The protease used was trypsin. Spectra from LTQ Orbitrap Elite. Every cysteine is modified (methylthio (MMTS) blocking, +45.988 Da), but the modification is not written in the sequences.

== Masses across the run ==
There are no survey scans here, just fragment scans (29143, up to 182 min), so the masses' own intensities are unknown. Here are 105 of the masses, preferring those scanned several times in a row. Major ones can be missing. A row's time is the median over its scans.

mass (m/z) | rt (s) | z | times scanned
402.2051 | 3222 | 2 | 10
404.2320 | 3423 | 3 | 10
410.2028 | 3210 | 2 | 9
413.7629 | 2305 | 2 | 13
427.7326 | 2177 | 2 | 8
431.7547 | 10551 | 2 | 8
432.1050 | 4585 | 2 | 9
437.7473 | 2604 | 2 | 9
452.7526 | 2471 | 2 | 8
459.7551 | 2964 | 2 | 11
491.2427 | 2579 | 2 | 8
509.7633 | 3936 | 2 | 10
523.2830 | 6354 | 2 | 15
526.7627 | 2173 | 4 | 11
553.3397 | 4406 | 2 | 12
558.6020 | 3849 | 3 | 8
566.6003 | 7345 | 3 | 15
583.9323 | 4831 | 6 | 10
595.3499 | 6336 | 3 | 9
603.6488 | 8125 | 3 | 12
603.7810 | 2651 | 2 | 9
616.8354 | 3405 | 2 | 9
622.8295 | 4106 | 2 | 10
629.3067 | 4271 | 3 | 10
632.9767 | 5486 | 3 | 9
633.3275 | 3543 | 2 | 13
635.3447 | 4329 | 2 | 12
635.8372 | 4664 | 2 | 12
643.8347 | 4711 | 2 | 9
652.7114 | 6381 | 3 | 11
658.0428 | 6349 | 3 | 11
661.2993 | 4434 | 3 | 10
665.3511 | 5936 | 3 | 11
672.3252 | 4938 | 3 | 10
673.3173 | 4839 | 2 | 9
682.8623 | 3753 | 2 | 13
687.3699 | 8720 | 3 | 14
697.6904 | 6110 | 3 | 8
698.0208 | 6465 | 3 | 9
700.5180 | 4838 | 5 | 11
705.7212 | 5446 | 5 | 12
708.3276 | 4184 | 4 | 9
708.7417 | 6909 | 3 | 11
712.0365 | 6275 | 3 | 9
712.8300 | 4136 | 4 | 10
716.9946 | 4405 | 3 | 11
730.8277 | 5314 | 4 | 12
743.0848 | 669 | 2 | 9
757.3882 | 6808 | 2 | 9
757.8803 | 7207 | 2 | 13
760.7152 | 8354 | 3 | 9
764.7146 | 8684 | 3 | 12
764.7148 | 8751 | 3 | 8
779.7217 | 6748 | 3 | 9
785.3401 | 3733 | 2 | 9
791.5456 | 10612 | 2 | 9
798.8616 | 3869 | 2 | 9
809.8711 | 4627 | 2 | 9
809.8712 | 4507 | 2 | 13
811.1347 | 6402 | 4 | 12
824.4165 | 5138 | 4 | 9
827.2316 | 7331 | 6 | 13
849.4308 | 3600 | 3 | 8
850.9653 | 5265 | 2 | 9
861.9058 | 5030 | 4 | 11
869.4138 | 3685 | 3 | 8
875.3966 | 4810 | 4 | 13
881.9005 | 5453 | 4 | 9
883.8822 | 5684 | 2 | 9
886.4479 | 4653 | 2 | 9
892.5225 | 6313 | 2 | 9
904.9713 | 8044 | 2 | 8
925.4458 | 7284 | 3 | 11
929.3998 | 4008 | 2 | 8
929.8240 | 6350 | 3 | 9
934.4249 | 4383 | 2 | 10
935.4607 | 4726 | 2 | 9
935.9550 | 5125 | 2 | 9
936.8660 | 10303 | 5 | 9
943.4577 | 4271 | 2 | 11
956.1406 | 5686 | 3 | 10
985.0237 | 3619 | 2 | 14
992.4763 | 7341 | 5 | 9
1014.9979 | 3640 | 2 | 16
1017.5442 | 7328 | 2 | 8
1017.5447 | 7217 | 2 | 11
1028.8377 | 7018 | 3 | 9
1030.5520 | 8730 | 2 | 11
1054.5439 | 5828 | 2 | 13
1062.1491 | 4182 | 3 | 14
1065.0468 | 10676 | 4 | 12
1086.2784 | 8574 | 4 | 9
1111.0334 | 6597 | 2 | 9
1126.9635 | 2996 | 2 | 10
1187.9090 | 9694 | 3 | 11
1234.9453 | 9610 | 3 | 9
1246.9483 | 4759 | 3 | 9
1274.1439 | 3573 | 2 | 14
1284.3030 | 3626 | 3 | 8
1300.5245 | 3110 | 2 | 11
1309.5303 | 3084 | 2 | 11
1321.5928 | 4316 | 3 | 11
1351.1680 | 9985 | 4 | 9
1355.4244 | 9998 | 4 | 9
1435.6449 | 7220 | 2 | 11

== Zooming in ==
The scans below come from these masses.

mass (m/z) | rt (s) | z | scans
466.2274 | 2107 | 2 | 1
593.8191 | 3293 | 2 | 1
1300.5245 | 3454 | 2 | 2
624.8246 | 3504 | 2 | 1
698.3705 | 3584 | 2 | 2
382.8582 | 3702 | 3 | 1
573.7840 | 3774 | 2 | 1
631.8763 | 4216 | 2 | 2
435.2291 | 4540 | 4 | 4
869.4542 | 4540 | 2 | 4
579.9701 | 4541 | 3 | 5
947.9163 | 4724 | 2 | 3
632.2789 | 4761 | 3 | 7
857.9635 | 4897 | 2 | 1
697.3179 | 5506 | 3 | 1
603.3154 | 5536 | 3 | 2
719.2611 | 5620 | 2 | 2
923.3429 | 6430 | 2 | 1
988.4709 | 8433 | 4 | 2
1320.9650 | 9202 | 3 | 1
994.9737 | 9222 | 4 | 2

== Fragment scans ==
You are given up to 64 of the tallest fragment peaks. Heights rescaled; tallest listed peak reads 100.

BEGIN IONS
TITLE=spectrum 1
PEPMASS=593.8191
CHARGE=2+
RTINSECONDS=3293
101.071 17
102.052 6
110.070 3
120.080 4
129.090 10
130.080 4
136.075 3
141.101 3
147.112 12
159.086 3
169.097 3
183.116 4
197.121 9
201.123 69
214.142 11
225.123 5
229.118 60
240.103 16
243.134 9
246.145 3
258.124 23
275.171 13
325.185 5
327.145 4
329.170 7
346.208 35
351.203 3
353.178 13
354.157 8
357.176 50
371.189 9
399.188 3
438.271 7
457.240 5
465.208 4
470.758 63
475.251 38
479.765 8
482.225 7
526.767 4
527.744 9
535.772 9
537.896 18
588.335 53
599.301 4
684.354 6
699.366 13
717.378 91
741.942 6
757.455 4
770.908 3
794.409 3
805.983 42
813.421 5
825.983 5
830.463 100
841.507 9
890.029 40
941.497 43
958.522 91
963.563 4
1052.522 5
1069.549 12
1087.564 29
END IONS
Peptide candidates:
* VEQLELEAQK | 0.99
Peaks accounted for:
101.071  imm Q
147.112  y_1
201.123  a_2
225.123  LE-H2O internal
229.118  b_2
243.134  LE internal
275.171  y_2
346.208  y_3
357.176  b_3
371.189  EQL internal
457.240  y_4-H2O
470.758  y_8-H2O++
475.251  y_4
479.765  y_8++
535.772  y_9-NH3++
588.335  y_5
599.301  b_5
699.366  y_6-H2O
717.378  y_6
830.463  y_7
941.497  y_8-NH3
958.522  y_8
1069.549  y_9-H2O
1087.564  y_9

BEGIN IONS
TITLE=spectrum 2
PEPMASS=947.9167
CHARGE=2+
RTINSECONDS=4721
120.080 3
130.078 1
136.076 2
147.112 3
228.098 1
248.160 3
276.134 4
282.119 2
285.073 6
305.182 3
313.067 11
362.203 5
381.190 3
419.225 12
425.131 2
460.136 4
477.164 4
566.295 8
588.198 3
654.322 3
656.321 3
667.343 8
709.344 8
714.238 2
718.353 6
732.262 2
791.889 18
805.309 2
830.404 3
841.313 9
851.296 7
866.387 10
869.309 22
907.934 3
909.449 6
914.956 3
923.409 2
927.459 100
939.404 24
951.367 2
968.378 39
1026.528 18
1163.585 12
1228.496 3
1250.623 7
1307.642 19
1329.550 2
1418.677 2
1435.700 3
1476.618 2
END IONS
Peptide candidates:
* YCFQGSHVPYTFGGGTK | 0.99
Peaks accounted for:
120.080  imm F
136.076  imm Y
147.112  y_1
248.160  y_2
276.134  FQ internal
282.119  GSH internal
285.073  a_2
305.182  y_3
313.067  b_2
362.203  y_4
381.190  GSHV internal
419.225  y_5
425.131  CFQ internal
460.136  b_3
566.295  y_6
588.198  b_4
654.322  y_13++
667.343  y_7
709.344  y_14-H2O++
714.238  b_6-H2O
718.353  y_14++
791.889  y_15++
830.404  y_8
841.313  a_7
851.296  b_7-H2O
866.387  y_16++
869.309  b_7
909.449  y_9-H2O
927.459  y_9
939.404  precursor-NH3++
968.378  b_8
1026.528  y_10
1163.585  y_11
1228.496  b_10
1250.623  y_12
1307.642  y_13
1329.550  b_11
1418.677  y_14-NH3
1435.700  y_14
1476.618  b_12

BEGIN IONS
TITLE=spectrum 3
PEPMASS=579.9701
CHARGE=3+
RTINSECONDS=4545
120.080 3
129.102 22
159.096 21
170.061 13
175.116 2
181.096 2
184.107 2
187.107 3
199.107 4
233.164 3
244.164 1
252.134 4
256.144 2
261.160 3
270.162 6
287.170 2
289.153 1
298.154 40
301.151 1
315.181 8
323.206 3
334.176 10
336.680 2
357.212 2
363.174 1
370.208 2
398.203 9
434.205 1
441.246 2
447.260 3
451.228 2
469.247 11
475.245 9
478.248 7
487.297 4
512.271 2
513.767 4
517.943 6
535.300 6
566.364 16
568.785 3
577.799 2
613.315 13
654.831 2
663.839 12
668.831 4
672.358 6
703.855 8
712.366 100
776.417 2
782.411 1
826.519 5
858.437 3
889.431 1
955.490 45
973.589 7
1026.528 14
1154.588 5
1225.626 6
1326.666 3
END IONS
Peptide candidates:
* WKPTAQAPWHNVFR | 0.99
Peaks accounted for:
120.080  imm F
175.116  y_1
181.096  PT-H2O internal
199.107  PT internal
298.154  b_2-NH3
301.151  TAQ internal
315.181  b_2
336.680  y_5++
398.203  PTAQ internal
475.245  y_12+++
478.248  y_7++
513.767  y_8++
517.943  y_13+++
535.300  y_4
577.799  y_9++
613.315  y_10++
654.831  y_11-H2O++
663.839  y_11++
672.358  y_5
703.855  y_12-NH3++
776.417  y_13++
858.437  y_6
955.490  y_7
1026.528  y_8
1154.588  y_9
1225.626  y_10
1326.666  y_11

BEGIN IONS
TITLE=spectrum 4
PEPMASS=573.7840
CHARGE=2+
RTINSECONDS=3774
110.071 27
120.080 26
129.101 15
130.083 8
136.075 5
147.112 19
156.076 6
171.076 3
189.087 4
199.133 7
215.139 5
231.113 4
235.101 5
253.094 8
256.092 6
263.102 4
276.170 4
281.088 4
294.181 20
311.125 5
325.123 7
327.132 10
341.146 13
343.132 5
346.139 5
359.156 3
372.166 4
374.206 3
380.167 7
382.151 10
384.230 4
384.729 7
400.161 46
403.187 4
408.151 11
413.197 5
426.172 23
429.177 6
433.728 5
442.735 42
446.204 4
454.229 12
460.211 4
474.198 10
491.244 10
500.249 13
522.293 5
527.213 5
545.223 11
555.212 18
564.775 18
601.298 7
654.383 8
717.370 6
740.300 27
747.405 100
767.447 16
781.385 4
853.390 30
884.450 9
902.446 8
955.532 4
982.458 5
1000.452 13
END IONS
Peptide candidates:
* FDHPQDIFK | 0.99
Peaks accounted for:
110.071  imm H
120.080  imm F
129.101  y_1-H2O
147.112  y_1
253.094  DH internal
263.102  b_2
276.170  y_2-H2O
294.181  y_2
341.146  PQD internal
372.166  a_3
374.206  y_6++
382.151  b_3-H2O
400.161  b_3
433.728  y_7-H2O++
442.735  y_7++
454.229  PQDI internal
491.244  y_8-H2O++
500.249  y_8++
522.293  y_4
564.775  precursor-H2O++
601.298  PQDIF internal
740.300  b_6
747.405  y_6
853.390  b_7
1000.452  b_8

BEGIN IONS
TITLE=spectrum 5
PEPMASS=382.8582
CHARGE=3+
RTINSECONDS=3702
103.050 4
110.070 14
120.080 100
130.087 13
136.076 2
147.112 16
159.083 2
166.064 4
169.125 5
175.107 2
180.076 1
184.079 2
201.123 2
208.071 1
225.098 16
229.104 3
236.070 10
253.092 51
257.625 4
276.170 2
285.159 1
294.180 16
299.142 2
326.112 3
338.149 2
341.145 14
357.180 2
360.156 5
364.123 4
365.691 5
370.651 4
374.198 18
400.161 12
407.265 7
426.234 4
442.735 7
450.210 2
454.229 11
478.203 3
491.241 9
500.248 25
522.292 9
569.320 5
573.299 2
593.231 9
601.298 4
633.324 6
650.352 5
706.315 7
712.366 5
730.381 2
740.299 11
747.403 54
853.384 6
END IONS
Same neutral mass as scan 4, in a different charge state. The peaks in common include scan 4's b_6, b_7, y_1, y_2, y_4, y_6, y_7++ and y_8++.
Peptide candidates:
* FDHPQDIFK | 0.99
Peaks accounted for:
110.070  imm H
120.080  imm F
130.087  y_1-NH3
147.112  y_1
225.098  DH-CO internal
253.092  DH internal
276.170  y_2-H2O
294.180  y_2
341.145  PQD internal
365.691  y_6-NH3++
370.651  b_6++
400.161  b_3
407.265  y_3
442.735  y_7++
454.229  PQDI internal
478.203  DHPQ internal
491.241  y_8-H2O++
500.248  y_8++
522.292  y_4
601.298  PQDIF internal
633.324  y_5-NH3
650.352  y_5
730.381  y_6-NH3
740.299  b_6
747.403  y_6
853.384  b_7

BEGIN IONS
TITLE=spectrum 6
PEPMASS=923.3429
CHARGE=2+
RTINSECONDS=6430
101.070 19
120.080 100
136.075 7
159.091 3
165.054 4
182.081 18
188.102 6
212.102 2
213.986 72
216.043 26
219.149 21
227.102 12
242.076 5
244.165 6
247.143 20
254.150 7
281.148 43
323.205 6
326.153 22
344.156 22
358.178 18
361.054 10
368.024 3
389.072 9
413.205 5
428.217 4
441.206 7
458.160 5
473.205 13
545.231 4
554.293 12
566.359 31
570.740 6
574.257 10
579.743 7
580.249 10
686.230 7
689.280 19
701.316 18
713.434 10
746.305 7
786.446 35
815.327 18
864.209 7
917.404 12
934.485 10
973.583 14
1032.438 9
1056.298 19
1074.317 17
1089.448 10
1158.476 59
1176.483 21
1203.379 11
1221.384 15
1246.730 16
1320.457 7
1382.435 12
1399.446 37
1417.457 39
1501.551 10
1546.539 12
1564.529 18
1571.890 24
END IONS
Peptide candidates: unassigned

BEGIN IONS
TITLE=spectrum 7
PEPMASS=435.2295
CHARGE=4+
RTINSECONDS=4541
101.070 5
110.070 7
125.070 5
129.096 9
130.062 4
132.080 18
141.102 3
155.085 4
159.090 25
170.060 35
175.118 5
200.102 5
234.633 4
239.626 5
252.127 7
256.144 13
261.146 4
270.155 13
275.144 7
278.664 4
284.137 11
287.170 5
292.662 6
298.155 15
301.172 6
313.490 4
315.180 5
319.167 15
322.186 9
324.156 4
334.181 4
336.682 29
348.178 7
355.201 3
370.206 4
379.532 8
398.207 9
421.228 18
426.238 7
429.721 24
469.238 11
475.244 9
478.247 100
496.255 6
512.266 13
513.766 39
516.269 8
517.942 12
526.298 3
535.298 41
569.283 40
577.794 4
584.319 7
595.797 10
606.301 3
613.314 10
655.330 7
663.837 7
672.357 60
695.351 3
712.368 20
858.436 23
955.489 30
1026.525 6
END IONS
The same neutral mass as scan 3, at another charge and at about the same time. Recurring here: scan 3's y_7++, y_8, y_8++, y_9++, y_10++, y_11++, y_12+++ and y_13+++.
Peptide candidates:
* WKPTAQAPWHNVFR | 0.99
Peaks accounted for:
101.070  imm Q
110.070  imm H
159.090  imm W
175.118  y_1
200.102  AQ internal
256.144  PW-CO internal
284.137  PW internal
292.662  b_5++
298.155  b_2-NH3
315.180  b_2
319.167  y_7+++
322.186  y_2
336.682  y_5++
348.178  b_6-NH3++
429.721  y_6++
469.238  PTAQA internal
475.244  y_12+++
478.247  y_7++
496.255  b_4-NH3
513.766  y_8++
517.942  y_13+++
535.298  y_4
569.283  y_9-NH3++
577.794  y_9++
584.319  b_5
613.314  y_10++
655.330  y_5-NH3
663.837  y_11++
672.357  y_5
695.351  b_6-NH3
858.436  y_6
955.489  y_7
1026.525  y_8

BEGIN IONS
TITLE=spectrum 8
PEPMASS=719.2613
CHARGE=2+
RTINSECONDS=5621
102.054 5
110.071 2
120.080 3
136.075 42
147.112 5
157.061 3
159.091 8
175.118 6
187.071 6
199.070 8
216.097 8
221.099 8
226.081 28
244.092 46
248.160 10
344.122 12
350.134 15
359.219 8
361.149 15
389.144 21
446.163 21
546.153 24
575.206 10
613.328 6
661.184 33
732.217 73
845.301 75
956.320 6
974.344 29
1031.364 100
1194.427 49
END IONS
Peptide candidates:
* ENYGELADCCTK | 0.99
Peaks accounted for:
102.054  a_1
136.075  imm Y
147.112  y_1
187.071  GE internal
216.097  a_2
226.081  b_2-H2O
244.092  b_2
248.160  y_2
350.134  YGE internal
389.144  b_3-H2O
446.163  b_4-H2O
546.153  y_4
575.206  b_5-H2O
661.184  y_5
732.217  y_6
845.301  y_7
974.344  y_8
1031.364  y_9
1194.427  y_10

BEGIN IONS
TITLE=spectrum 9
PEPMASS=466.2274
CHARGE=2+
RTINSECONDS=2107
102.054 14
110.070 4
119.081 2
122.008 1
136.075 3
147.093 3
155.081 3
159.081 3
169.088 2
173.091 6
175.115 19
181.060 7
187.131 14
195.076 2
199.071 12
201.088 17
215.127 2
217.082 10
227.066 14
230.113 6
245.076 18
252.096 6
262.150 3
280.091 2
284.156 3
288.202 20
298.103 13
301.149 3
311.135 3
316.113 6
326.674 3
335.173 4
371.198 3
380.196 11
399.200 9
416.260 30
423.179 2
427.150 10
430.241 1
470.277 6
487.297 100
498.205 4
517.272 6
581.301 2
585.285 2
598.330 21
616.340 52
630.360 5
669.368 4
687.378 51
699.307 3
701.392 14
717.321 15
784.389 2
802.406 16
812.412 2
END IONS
Peptide candidates:
* EDAEAQIR | 0.99
Peaks accounted for:
102.054  a_1
173.091  AE-CO internal
201.088  AE internal
217.082  a_2
227.066  b_2-H2O
245.076  b_2
288.202  y_2
298.103  b_3-H2O
316.113  b_3
416.260  y_3
427.150  b_4-H2O
487.297  y_4
598.330  y_5-H2O
616.340  y_5
669.368  y_6-H2O
687.378  y_6
784.389  y_7-H2O
802.406  y_7

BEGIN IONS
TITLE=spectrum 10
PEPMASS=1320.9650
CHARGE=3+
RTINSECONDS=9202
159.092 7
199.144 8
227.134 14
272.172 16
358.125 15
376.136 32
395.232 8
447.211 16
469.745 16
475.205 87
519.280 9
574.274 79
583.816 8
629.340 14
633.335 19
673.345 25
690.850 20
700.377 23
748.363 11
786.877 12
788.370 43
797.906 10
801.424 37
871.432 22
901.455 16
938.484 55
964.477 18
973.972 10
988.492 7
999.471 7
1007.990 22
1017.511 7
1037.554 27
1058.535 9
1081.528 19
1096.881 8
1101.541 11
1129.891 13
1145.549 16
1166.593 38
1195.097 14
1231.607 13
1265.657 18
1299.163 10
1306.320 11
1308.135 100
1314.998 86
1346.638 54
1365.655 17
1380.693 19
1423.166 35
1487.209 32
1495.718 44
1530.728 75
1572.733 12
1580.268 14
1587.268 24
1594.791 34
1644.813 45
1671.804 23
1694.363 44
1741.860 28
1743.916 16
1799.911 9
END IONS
Peptide candidates:
* [Delta:H(2)C(2)]-VTCVVVDISKDDPEVQFSWFVDDVEVHTAQTQPR | 0.75
Peaks accounted for:
159.092  imm W
199.144  a_2
272.172  y_2
358.125  b_3-H2O
376.136  b_3
447.211  a_4
469.745  y_8++
475.205  b_4
519.280  y_9++
574.274  b_5
629.340  y_5
633.335  y_11++
673.345  b_6
690.850  y_12++
700.377  y_6
748.363  y_13++
786.877  b_14++
788.370  b_7
797.906  y_14++
801.424  y_7
871.432  y_15++
901.455  b_8
938.484  y_8
964.477  y_16++
973.972  b_17++
988.492  b_9
999.471  y_17-NH3++
1007.990  y_17++
1037.554  y_9
1081.528  y_18++
1145.549  y_19++
1166.593  y_10
1195.097  y_20++
1231.607  b_11
1265.657  y_11
1308.135  y_22++
1346.638  b_12
1365.655  y_23++
1380.693  y_12
1423.166  y_24++
1487.209  y_25++
1495.718  y_13
1530.728  y_26++
1572.733  b_14
1587.268  y_27++
1594.791  y_14
1671.804  b_15
1741.860  y_15

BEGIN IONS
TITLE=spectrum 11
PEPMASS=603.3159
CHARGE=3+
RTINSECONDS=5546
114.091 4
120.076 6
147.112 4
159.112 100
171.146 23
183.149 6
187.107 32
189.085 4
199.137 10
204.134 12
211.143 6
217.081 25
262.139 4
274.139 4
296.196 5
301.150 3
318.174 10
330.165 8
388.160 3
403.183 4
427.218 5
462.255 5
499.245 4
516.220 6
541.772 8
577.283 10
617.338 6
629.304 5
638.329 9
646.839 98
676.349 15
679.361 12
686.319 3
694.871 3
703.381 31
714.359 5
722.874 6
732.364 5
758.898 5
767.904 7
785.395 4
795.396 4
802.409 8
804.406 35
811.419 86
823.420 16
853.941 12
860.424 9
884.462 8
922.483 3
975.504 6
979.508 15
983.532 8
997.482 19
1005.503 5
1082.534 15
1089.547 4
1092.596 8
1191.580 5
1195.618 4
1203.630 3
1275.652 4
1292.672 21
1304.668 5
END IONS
Peptide candidates:
* VTYSHQIGVFVDSIDK | 0.90
Peaks accounted for:
147.112  y_1
262.139  y_2
330.165  y_6-NH3++
388.160  YSH internal
462.255  y_4
516.220  YSHQ internal
577.283  y_5
676.349  y_6
679.361  y_12++
714.359  y_13-NH3++
722.874  y_13++
795.396  y_14-H2O++
804.406  y_14++
823.420  y_7
922.483  y_8
979.508  y_9
1092.596  y_10
1203.630  y_11-NH3

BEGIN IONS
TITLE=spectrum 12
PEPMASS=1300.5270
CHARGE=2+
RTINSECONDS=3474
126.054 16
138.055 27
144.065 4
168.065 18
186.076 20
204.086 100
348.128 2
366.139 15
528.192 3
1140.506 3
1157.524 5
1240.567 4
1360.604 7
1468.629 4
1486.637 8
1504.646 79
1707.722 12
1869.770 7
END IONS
Peptide candidates: unassigned

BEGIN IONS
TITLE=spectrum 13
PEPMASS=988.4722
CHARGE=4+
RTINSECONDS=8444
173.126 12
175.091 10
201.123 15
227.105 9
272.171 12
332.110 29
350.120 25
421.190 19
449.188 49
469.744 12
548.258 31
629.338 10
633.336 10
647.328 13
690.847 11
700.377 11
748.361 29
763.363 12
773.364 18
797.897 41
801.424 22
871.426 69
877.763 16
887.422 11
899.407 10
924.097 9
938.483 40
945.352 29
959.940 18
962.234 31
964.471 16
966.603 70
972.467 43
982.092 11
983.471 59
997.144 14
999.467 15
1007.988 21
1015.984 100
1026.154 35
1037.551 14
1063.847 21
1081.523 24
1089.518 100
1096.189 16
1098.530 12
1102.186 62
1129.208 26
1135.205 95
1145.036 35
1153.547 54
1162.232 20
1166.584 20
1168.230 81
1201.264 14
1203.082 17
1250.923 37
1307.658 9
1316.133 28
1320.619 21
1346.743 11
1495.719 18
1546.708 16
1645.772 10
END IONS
Peptide candidates:
* VTCVVVDISKDDPEVQFSW[Oxidation]FVDDVEVHTAQTQPR | 0.75
Peaks accounted for:
173.126  a_2
201.123  b_2
227.105  PE internal
272.171  y_2
332.110  b_3-H2O
350.120  b_3
449.188  b_4
469.744  y_8++
548.258  b_5
629.338  y_5
633.336  y_11++
647.328  b_6
690.847  y_12++
700.377  y_6
748.361  y_13++
797.897  y_14++
801.424  y_7
871.426  y_15++
877.763  y_22+++
887.422  b_16++
938.483  y_8
972.467  y_16++
997.144  y_25+++
1015.984  y_17++
1026.154  y_26+++
1037.551  y_9
1063.847  y_27+++
1089.518  y_18++
1102.186  y_28+++
1135.205  y_29+++
1145.036  y_19-NH3++
1153.547  y_19++
1166.584  y_10
1168.230  y_30+++
1201.264  y_31+++
1203.082  y_20++
1250.923  y_32+++
1316.133  y_22++
1320.619  b_12
1495.719  y_13
1546.708  b_14
1645.772  b_15

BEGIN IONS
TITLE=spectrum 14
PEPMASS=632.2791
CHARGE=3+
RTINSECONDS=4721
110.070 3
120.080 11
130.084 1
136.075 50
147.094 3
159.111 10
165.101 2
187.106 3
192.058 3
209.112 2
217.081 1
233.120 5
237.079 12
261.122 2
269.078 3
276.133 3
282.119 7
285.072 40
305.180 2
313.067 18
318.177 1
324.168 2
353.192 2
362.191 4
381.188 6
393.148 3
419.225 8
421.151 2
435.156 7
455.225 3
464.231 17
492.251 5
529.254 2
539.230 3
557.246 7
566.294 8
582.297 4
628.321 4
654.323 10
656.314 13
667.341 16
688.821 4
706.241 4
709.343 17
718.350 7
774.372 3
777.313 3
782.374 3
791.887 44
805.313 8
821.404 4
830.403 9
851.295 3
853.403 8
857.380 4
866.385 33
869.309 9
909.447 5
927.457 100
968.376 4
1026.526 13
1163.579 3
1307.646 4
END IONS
The same neutral mass as scan 2, at another charge and at about the same time. Shared peaks include that scan's y_9, y_10, y_11, y_13, y_13++, y_14++, y_15++ and y_16++.
Peptide candidates:
* YCFQGSHVPYTFGGGTK | 0.99
Peaks accounted for:
110.070  imm H
120.080  imm F
136.075  imm Y
261.122  PY internal
276.133  FQ internal
282.119  GSH internal
285.072  a_2
305.180  y_3
313.067  b_2
324.168  SHV internal
381.188  GSHV internal
419.225  y_5
435.156  b_7++
455.225  y_9-H2O++
464.231  y_9++
566.294  y_6
582.297  y_11++
654.323  y_13++
667.341  y_7
709.343  y_14-H2O++
718.350  y_14++
791.887  y_15++
830.403  y_8
851.295  b_7-H2O
857.380  y_16-H2O++
866.385  y_16++
869.309  b_7
909.447  y_9-H2O
927.457  y_9
968.376  b_8
1026.526  y_10
1163.579  y_11
1307.646  y_13

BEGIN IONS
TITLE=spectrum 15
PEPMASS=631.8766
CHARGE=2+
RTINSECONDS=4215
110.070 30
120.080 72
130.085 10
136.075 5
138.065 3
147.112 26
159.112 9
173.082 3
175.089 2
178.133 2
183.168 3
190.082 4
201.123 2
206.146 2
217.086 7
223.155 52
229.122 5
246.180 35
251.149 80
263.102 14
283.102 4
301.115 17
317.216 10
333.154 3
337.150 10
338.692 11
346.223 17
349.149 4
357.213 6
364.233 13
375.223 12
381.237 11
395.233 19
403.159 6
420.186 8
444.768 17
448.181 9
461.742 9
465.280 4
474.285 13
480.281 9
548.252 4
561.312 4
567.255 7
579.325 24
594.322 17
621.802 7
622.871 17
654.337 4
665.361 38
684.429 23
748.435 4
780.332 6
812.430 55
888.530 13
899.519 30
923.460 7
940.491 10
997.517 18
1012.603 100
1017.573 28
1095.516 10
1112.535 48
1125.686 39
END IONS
Peptide candidates:
* HLLTNPIVEVK | 0.99
Peaks accounted for:
110.070  imm H
130.085  y_1-NH3
147.112  y_1
223.155  a_2
246.180  y_2
251.149  b_2
338.692  b_6++
346.223  b_3-H2O
357.213  y_3-H2O
364.233  b_3
375.223  y_3
395.233  b_7++
444.768  b_8++
465.280  b_4
561.312  b_5-H2O
579.325  b_5
622.871  precursor-H2O++
684.429  y_6
888.530  b_8
899.519  y_8
1012.603  y_9
1017.573  b_9
1125.686  y_10

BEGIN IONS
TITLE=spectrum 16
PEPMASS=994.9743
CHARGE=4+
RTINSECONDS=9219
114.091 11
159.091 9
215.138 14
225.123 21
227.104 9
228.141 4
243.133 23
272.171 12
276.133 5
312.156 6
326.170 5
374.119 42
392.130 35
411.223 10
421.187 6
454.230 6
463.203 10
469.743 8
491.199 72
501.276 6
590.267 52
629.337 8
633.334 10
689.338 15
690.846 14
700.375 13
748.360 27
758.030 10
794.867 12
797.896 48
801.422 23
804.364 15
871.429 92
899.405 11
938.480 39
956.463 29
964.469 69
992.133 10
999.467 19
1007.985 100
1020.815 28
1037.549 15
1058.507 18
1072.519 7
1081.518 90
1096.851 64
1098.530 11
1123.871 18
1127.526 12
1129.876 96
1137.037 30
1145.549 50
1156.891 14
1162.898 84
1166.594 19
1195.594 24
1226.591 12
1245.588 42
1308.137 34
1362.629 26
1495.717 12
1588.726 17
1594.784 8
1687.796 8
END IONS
Peptide candidates:
* [Acetyl]-VTCVVVDISKDDPEVQFSWFVDDVEVHTAQTQPR | 0.85
Peaks accounted for:
114.091  a_1
159.091  imm W
215.138  a_2
225.123  b_2-H2O
227.104  PE internal
243.133  b_2
272.171  y_2
276.133  QF internal
326.170  PEV internal
374.119  b_3-H2O
392.130  b_3
421.187  FSW internal
454.230  PEVQ internal
463.203  a_4
469.743  y_8++
491.199  b_4
501.276  y_4
590.267  b_5
629.337  y_5
633.334  y_11++
689.338  b_6
690.846  y_12++
700.375  y_6
748.360  y_13++
794.867  b_14++
797.896  y_14++
801.422  y_7
804.364  b_7
871.429  y_15++
938.480  y_8
964.469  y_16++
999.467  y_17-NH3++
1007.985  y_17++
1020.815  y_26+++
1037.549  y_9
1058.507  y_27+++
1072.519  y_18-H2O++
1081.518  y_18++
1096.851  y_28+++
1129.876  y_29+++
1137.037  y_19-NH3++
1145.549  y_19++
1162.898  y_30+++
1166.594  y_10
1245.588  y_32+++
1308.137  y_22++
1362.629  b_12
1495.717  y_13
1588.726  b_14
1594.784  y_14
1687.796  b_15

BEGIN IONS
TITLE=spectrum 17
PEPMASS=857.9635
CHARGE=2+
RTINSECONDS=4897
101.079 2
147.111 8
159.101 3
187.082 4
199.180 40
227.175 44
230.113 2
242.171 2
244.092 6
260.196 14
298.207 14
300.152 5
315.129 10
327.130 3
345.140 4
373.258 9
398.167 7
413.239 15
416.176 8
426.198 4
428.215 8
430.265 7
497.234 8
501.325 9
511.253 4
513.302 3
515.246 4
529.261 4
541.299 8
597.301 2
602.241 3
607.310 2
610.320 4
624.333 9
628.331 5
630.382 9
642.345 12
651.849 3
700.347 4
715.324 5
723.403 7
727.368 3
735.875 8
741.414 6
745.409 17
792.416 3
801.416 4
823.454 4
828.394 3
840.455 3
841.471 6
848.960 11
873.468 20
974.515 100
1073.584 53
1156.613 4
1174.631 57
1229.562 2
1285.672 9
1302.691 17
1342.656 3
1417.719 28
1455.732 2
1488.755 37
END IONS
Peptide candidates:
* LLADQTVTQDEQILK | 0.99
Peaks accounted for:
147.111  y_1
199.180  a_2
227.175  b_2
230.113  QT internal
244.092  DQ internal
260.196  y_2
315.129  ADQ internal
327.130  DQT-H2O internal
345.140  DQT internal
413.239  b_4
416.176  ADQT internal
428.215  LADQ internal
513.302  a_5
541.299  b_5
624.333  b_6-H2O
630.382  y_5
642.345  b_6
651.849  y_11++
723.403  b_7-H2O
735.875  y_13-H2O++
741.414  b_7
745.409  y_6
792.416  y_14-H2O++
801.416  y_14++
848.960  precursor-H2O++
873.468  y_7
974.515  y_8
1073.584  y_9
1156.613  y_10-H2O
1174.631  y_10
1285.672  y_11-NH3
1302.691  y_11
1342.656  b_12
1417.719  y_12
1455.732  b_13
1488.755  y_13

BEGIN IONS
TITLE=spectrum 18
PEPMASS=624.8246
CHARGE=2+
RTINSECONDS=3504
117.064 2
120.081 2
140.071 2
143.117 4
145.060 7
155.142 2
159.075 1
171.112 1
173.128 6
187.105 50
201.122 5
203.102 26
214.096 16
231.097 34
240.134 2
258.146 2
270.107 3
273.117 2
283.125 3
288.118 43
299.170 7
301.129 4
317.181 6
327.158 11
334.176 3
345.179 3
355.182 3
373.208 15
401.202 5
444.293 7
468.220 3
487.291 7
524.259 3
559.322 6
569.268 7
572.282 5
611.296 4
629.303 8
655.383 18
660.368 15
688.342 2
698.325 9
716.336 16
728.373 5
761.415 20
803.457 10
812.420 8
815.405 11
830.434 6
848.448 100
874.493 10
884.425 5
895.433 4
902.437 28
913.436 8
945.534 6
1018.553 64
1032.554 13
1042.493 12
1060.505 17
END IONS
Peptide candidates:
* TEGISTTDIVGR | 0.99
Peaks accounted for:
143.117  GI-CO internal
171.112  GI internal
173.128  IS-CO internal
201.122  IS internal
203.102  a_2
231.097  b_2
240.134  GIS-H2O internal
258.146  GIS internal
270.107  b_3-H2O
288.118  b_3
373.208  a_4
401.202  b_4
444.293  y_4
559.322  y_5
660.368  y_6
761.415  y_7
830.434  y_8-H2O
848.448  y_8
1018.553  y_10

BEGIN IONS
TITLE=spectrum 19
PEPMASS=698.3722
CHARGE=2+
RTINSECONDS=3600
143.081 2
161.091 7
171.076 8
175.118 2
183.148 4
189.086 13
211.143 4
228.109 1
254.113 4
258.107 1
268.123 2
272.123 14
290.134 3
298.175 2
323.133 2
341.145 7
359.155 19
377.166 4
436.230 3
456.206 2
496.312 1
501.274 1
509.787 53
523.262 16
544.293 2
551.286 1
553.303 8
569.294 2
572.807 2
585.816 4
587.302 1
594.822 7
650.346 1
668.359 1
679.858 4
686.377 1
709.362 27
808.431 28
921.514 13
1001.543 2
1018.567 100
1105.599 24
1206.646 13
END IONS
Peptide candidates: no reliable match

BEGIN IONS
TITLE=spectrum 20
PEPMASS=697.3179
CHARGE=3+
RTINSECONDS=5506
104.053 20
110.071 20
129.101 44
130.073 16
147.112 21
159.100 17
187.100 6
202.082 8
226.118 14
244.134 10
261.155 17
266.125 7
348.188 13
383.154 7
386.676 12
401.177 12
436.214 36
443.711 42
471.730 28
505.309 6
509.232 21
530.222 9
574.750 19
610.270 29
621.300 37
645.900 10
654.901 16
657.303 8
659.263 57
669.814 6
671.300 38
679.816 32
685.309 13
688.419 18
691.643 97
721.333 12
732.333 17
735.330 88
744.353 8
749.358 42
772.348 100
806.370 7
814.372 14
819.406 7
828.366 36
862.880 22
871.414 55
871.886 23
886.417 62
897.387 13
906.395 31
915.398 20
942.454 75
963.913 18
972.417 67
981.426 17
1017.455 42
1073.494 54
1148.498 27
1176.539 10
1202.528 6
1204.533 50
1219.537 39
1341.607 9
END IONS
Peptide candidates:
* REDEELVAMMHQWSSNK | 0.99
Peaks accounted for:
104.053  imm M
110.071  imm H
129.101  y_1-H2O
147.112  y_1
202.082  SN internal
261.155  y_2
266.125  HQ internal
348.188  y_3
386.676  b_6++
401.177  b_3
436.214  b_7++
443.711  y_7++
471.730  b_8++
509.232  y_8++
530.222  b_4
574.750  y_9++
610.270  y_10++
621.300  y_5
659.263  b_5
671.300  b_11++
691.643  precursor-NH3+++
732.333  y_6-NH3
735.330  b_12++
744.353  a_6
749.358  y_6
772.348  b_6
828.366  b_13++
862.880  b_14-H2O++
871.414  b_7
871.886  b_14++
886.417  y_7
906.395  b_15-H2O++
915.398  b_15++
942.454  b_8
963.913  b_16-NH3++
972.417  b_16++
1017.455  y_8
1073.494  b_9
1148.498  y_9
1176.539  a_10
1204.533  b_10
1219.537  y_10

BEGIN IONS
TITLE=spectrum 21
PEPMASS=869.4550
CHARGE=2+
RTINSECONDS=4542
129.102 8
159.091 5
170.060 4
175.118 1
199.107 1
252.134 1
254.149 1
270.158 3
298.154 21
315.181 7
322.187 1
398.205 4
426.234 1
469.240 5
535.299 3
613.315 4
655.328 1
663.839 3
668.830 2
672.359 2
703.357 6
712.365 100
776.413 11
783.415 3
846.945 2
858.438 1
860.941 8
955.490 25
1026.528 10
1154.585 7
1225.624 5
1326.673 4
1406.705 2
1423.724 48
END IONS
The same neutral mass as scan 7, in a different charge state and at about the same time. The peaks in common include that scan's y_2, y_4, y_5, y_6, y_7, y_8, y_10++ and y_11++.
Peptide candidates:
* WKPTAQAPWHNVFR | 0.99
Peaks accounted for:
159.091  imm W
175.118  y_1
199.107  PT internal
298.154  b_2-NH3
315.181  b_2
322.187  y_2
398.205  PTAQ internal
469.240  PTAQA internal
535.299  y_4
613.315  y_10++
655.328  y_5-NH3
663.839  y_11++
672.359  y_5
703.357  y_12-H2O++
776.413  y_13++
783.415  b_7
858.438  y_6
860.941  precursor-NH3++
955.490  y_7
1026.528  y_8
1154.585  y_9
1225.624  y_10
1326.673  y_11
1406.705  y_12-NH3
1423.724  y_12

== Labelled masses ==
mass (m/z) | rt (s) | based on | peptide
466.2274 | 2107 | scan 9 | EDAEAQIR
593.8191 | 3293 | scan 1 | VEQLELEAQK
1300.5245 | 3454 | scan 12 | unlabelled
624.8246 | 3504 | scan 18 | TEGISTTDIVGR
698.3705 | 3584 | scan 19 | unlabelled
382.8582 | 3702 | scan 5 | FDHPQDIFK
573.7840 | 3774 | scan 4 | FDHPQDIFK
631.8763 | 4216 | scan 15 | HLLTNPIVEVK
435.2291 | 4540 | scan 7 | WKPTAQAPWHNVFR
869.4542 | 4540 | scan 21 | WKPTAQAPWHNVFR
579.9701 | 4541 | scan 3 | WKPTAQAPWHNVFR
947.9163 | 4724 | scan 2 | YCFQGSHVPYTFGGGTK
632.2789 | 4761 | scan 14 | YCFQGSHVPYTFGGGTK
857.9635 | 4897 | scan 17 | LLADQTVTQDEQILK
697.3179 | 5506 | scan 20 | REDEELVAMMHQWSSNK
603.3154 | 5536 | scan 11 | VTYSHQIGVFVDSIDK
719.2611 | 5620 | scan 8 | ENYGELADCCTK
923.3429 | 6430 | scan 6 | unlabelled
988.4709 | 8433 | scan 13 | VTCVVVDISKDDPEVQFSW[Oxidation]FVDDVEVHTAQTQPR (uncertain)
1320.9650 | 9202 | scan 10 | [Delta:H(2)C(2)]-VTCVVVDISKDDPEVQFSWFVDDVEVHTAQTQPR (uncertain)
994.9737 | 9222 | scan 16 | [Acetyl]-VTCVVVDISKDDPEVQFSWFVDDVEVHTAQTQPR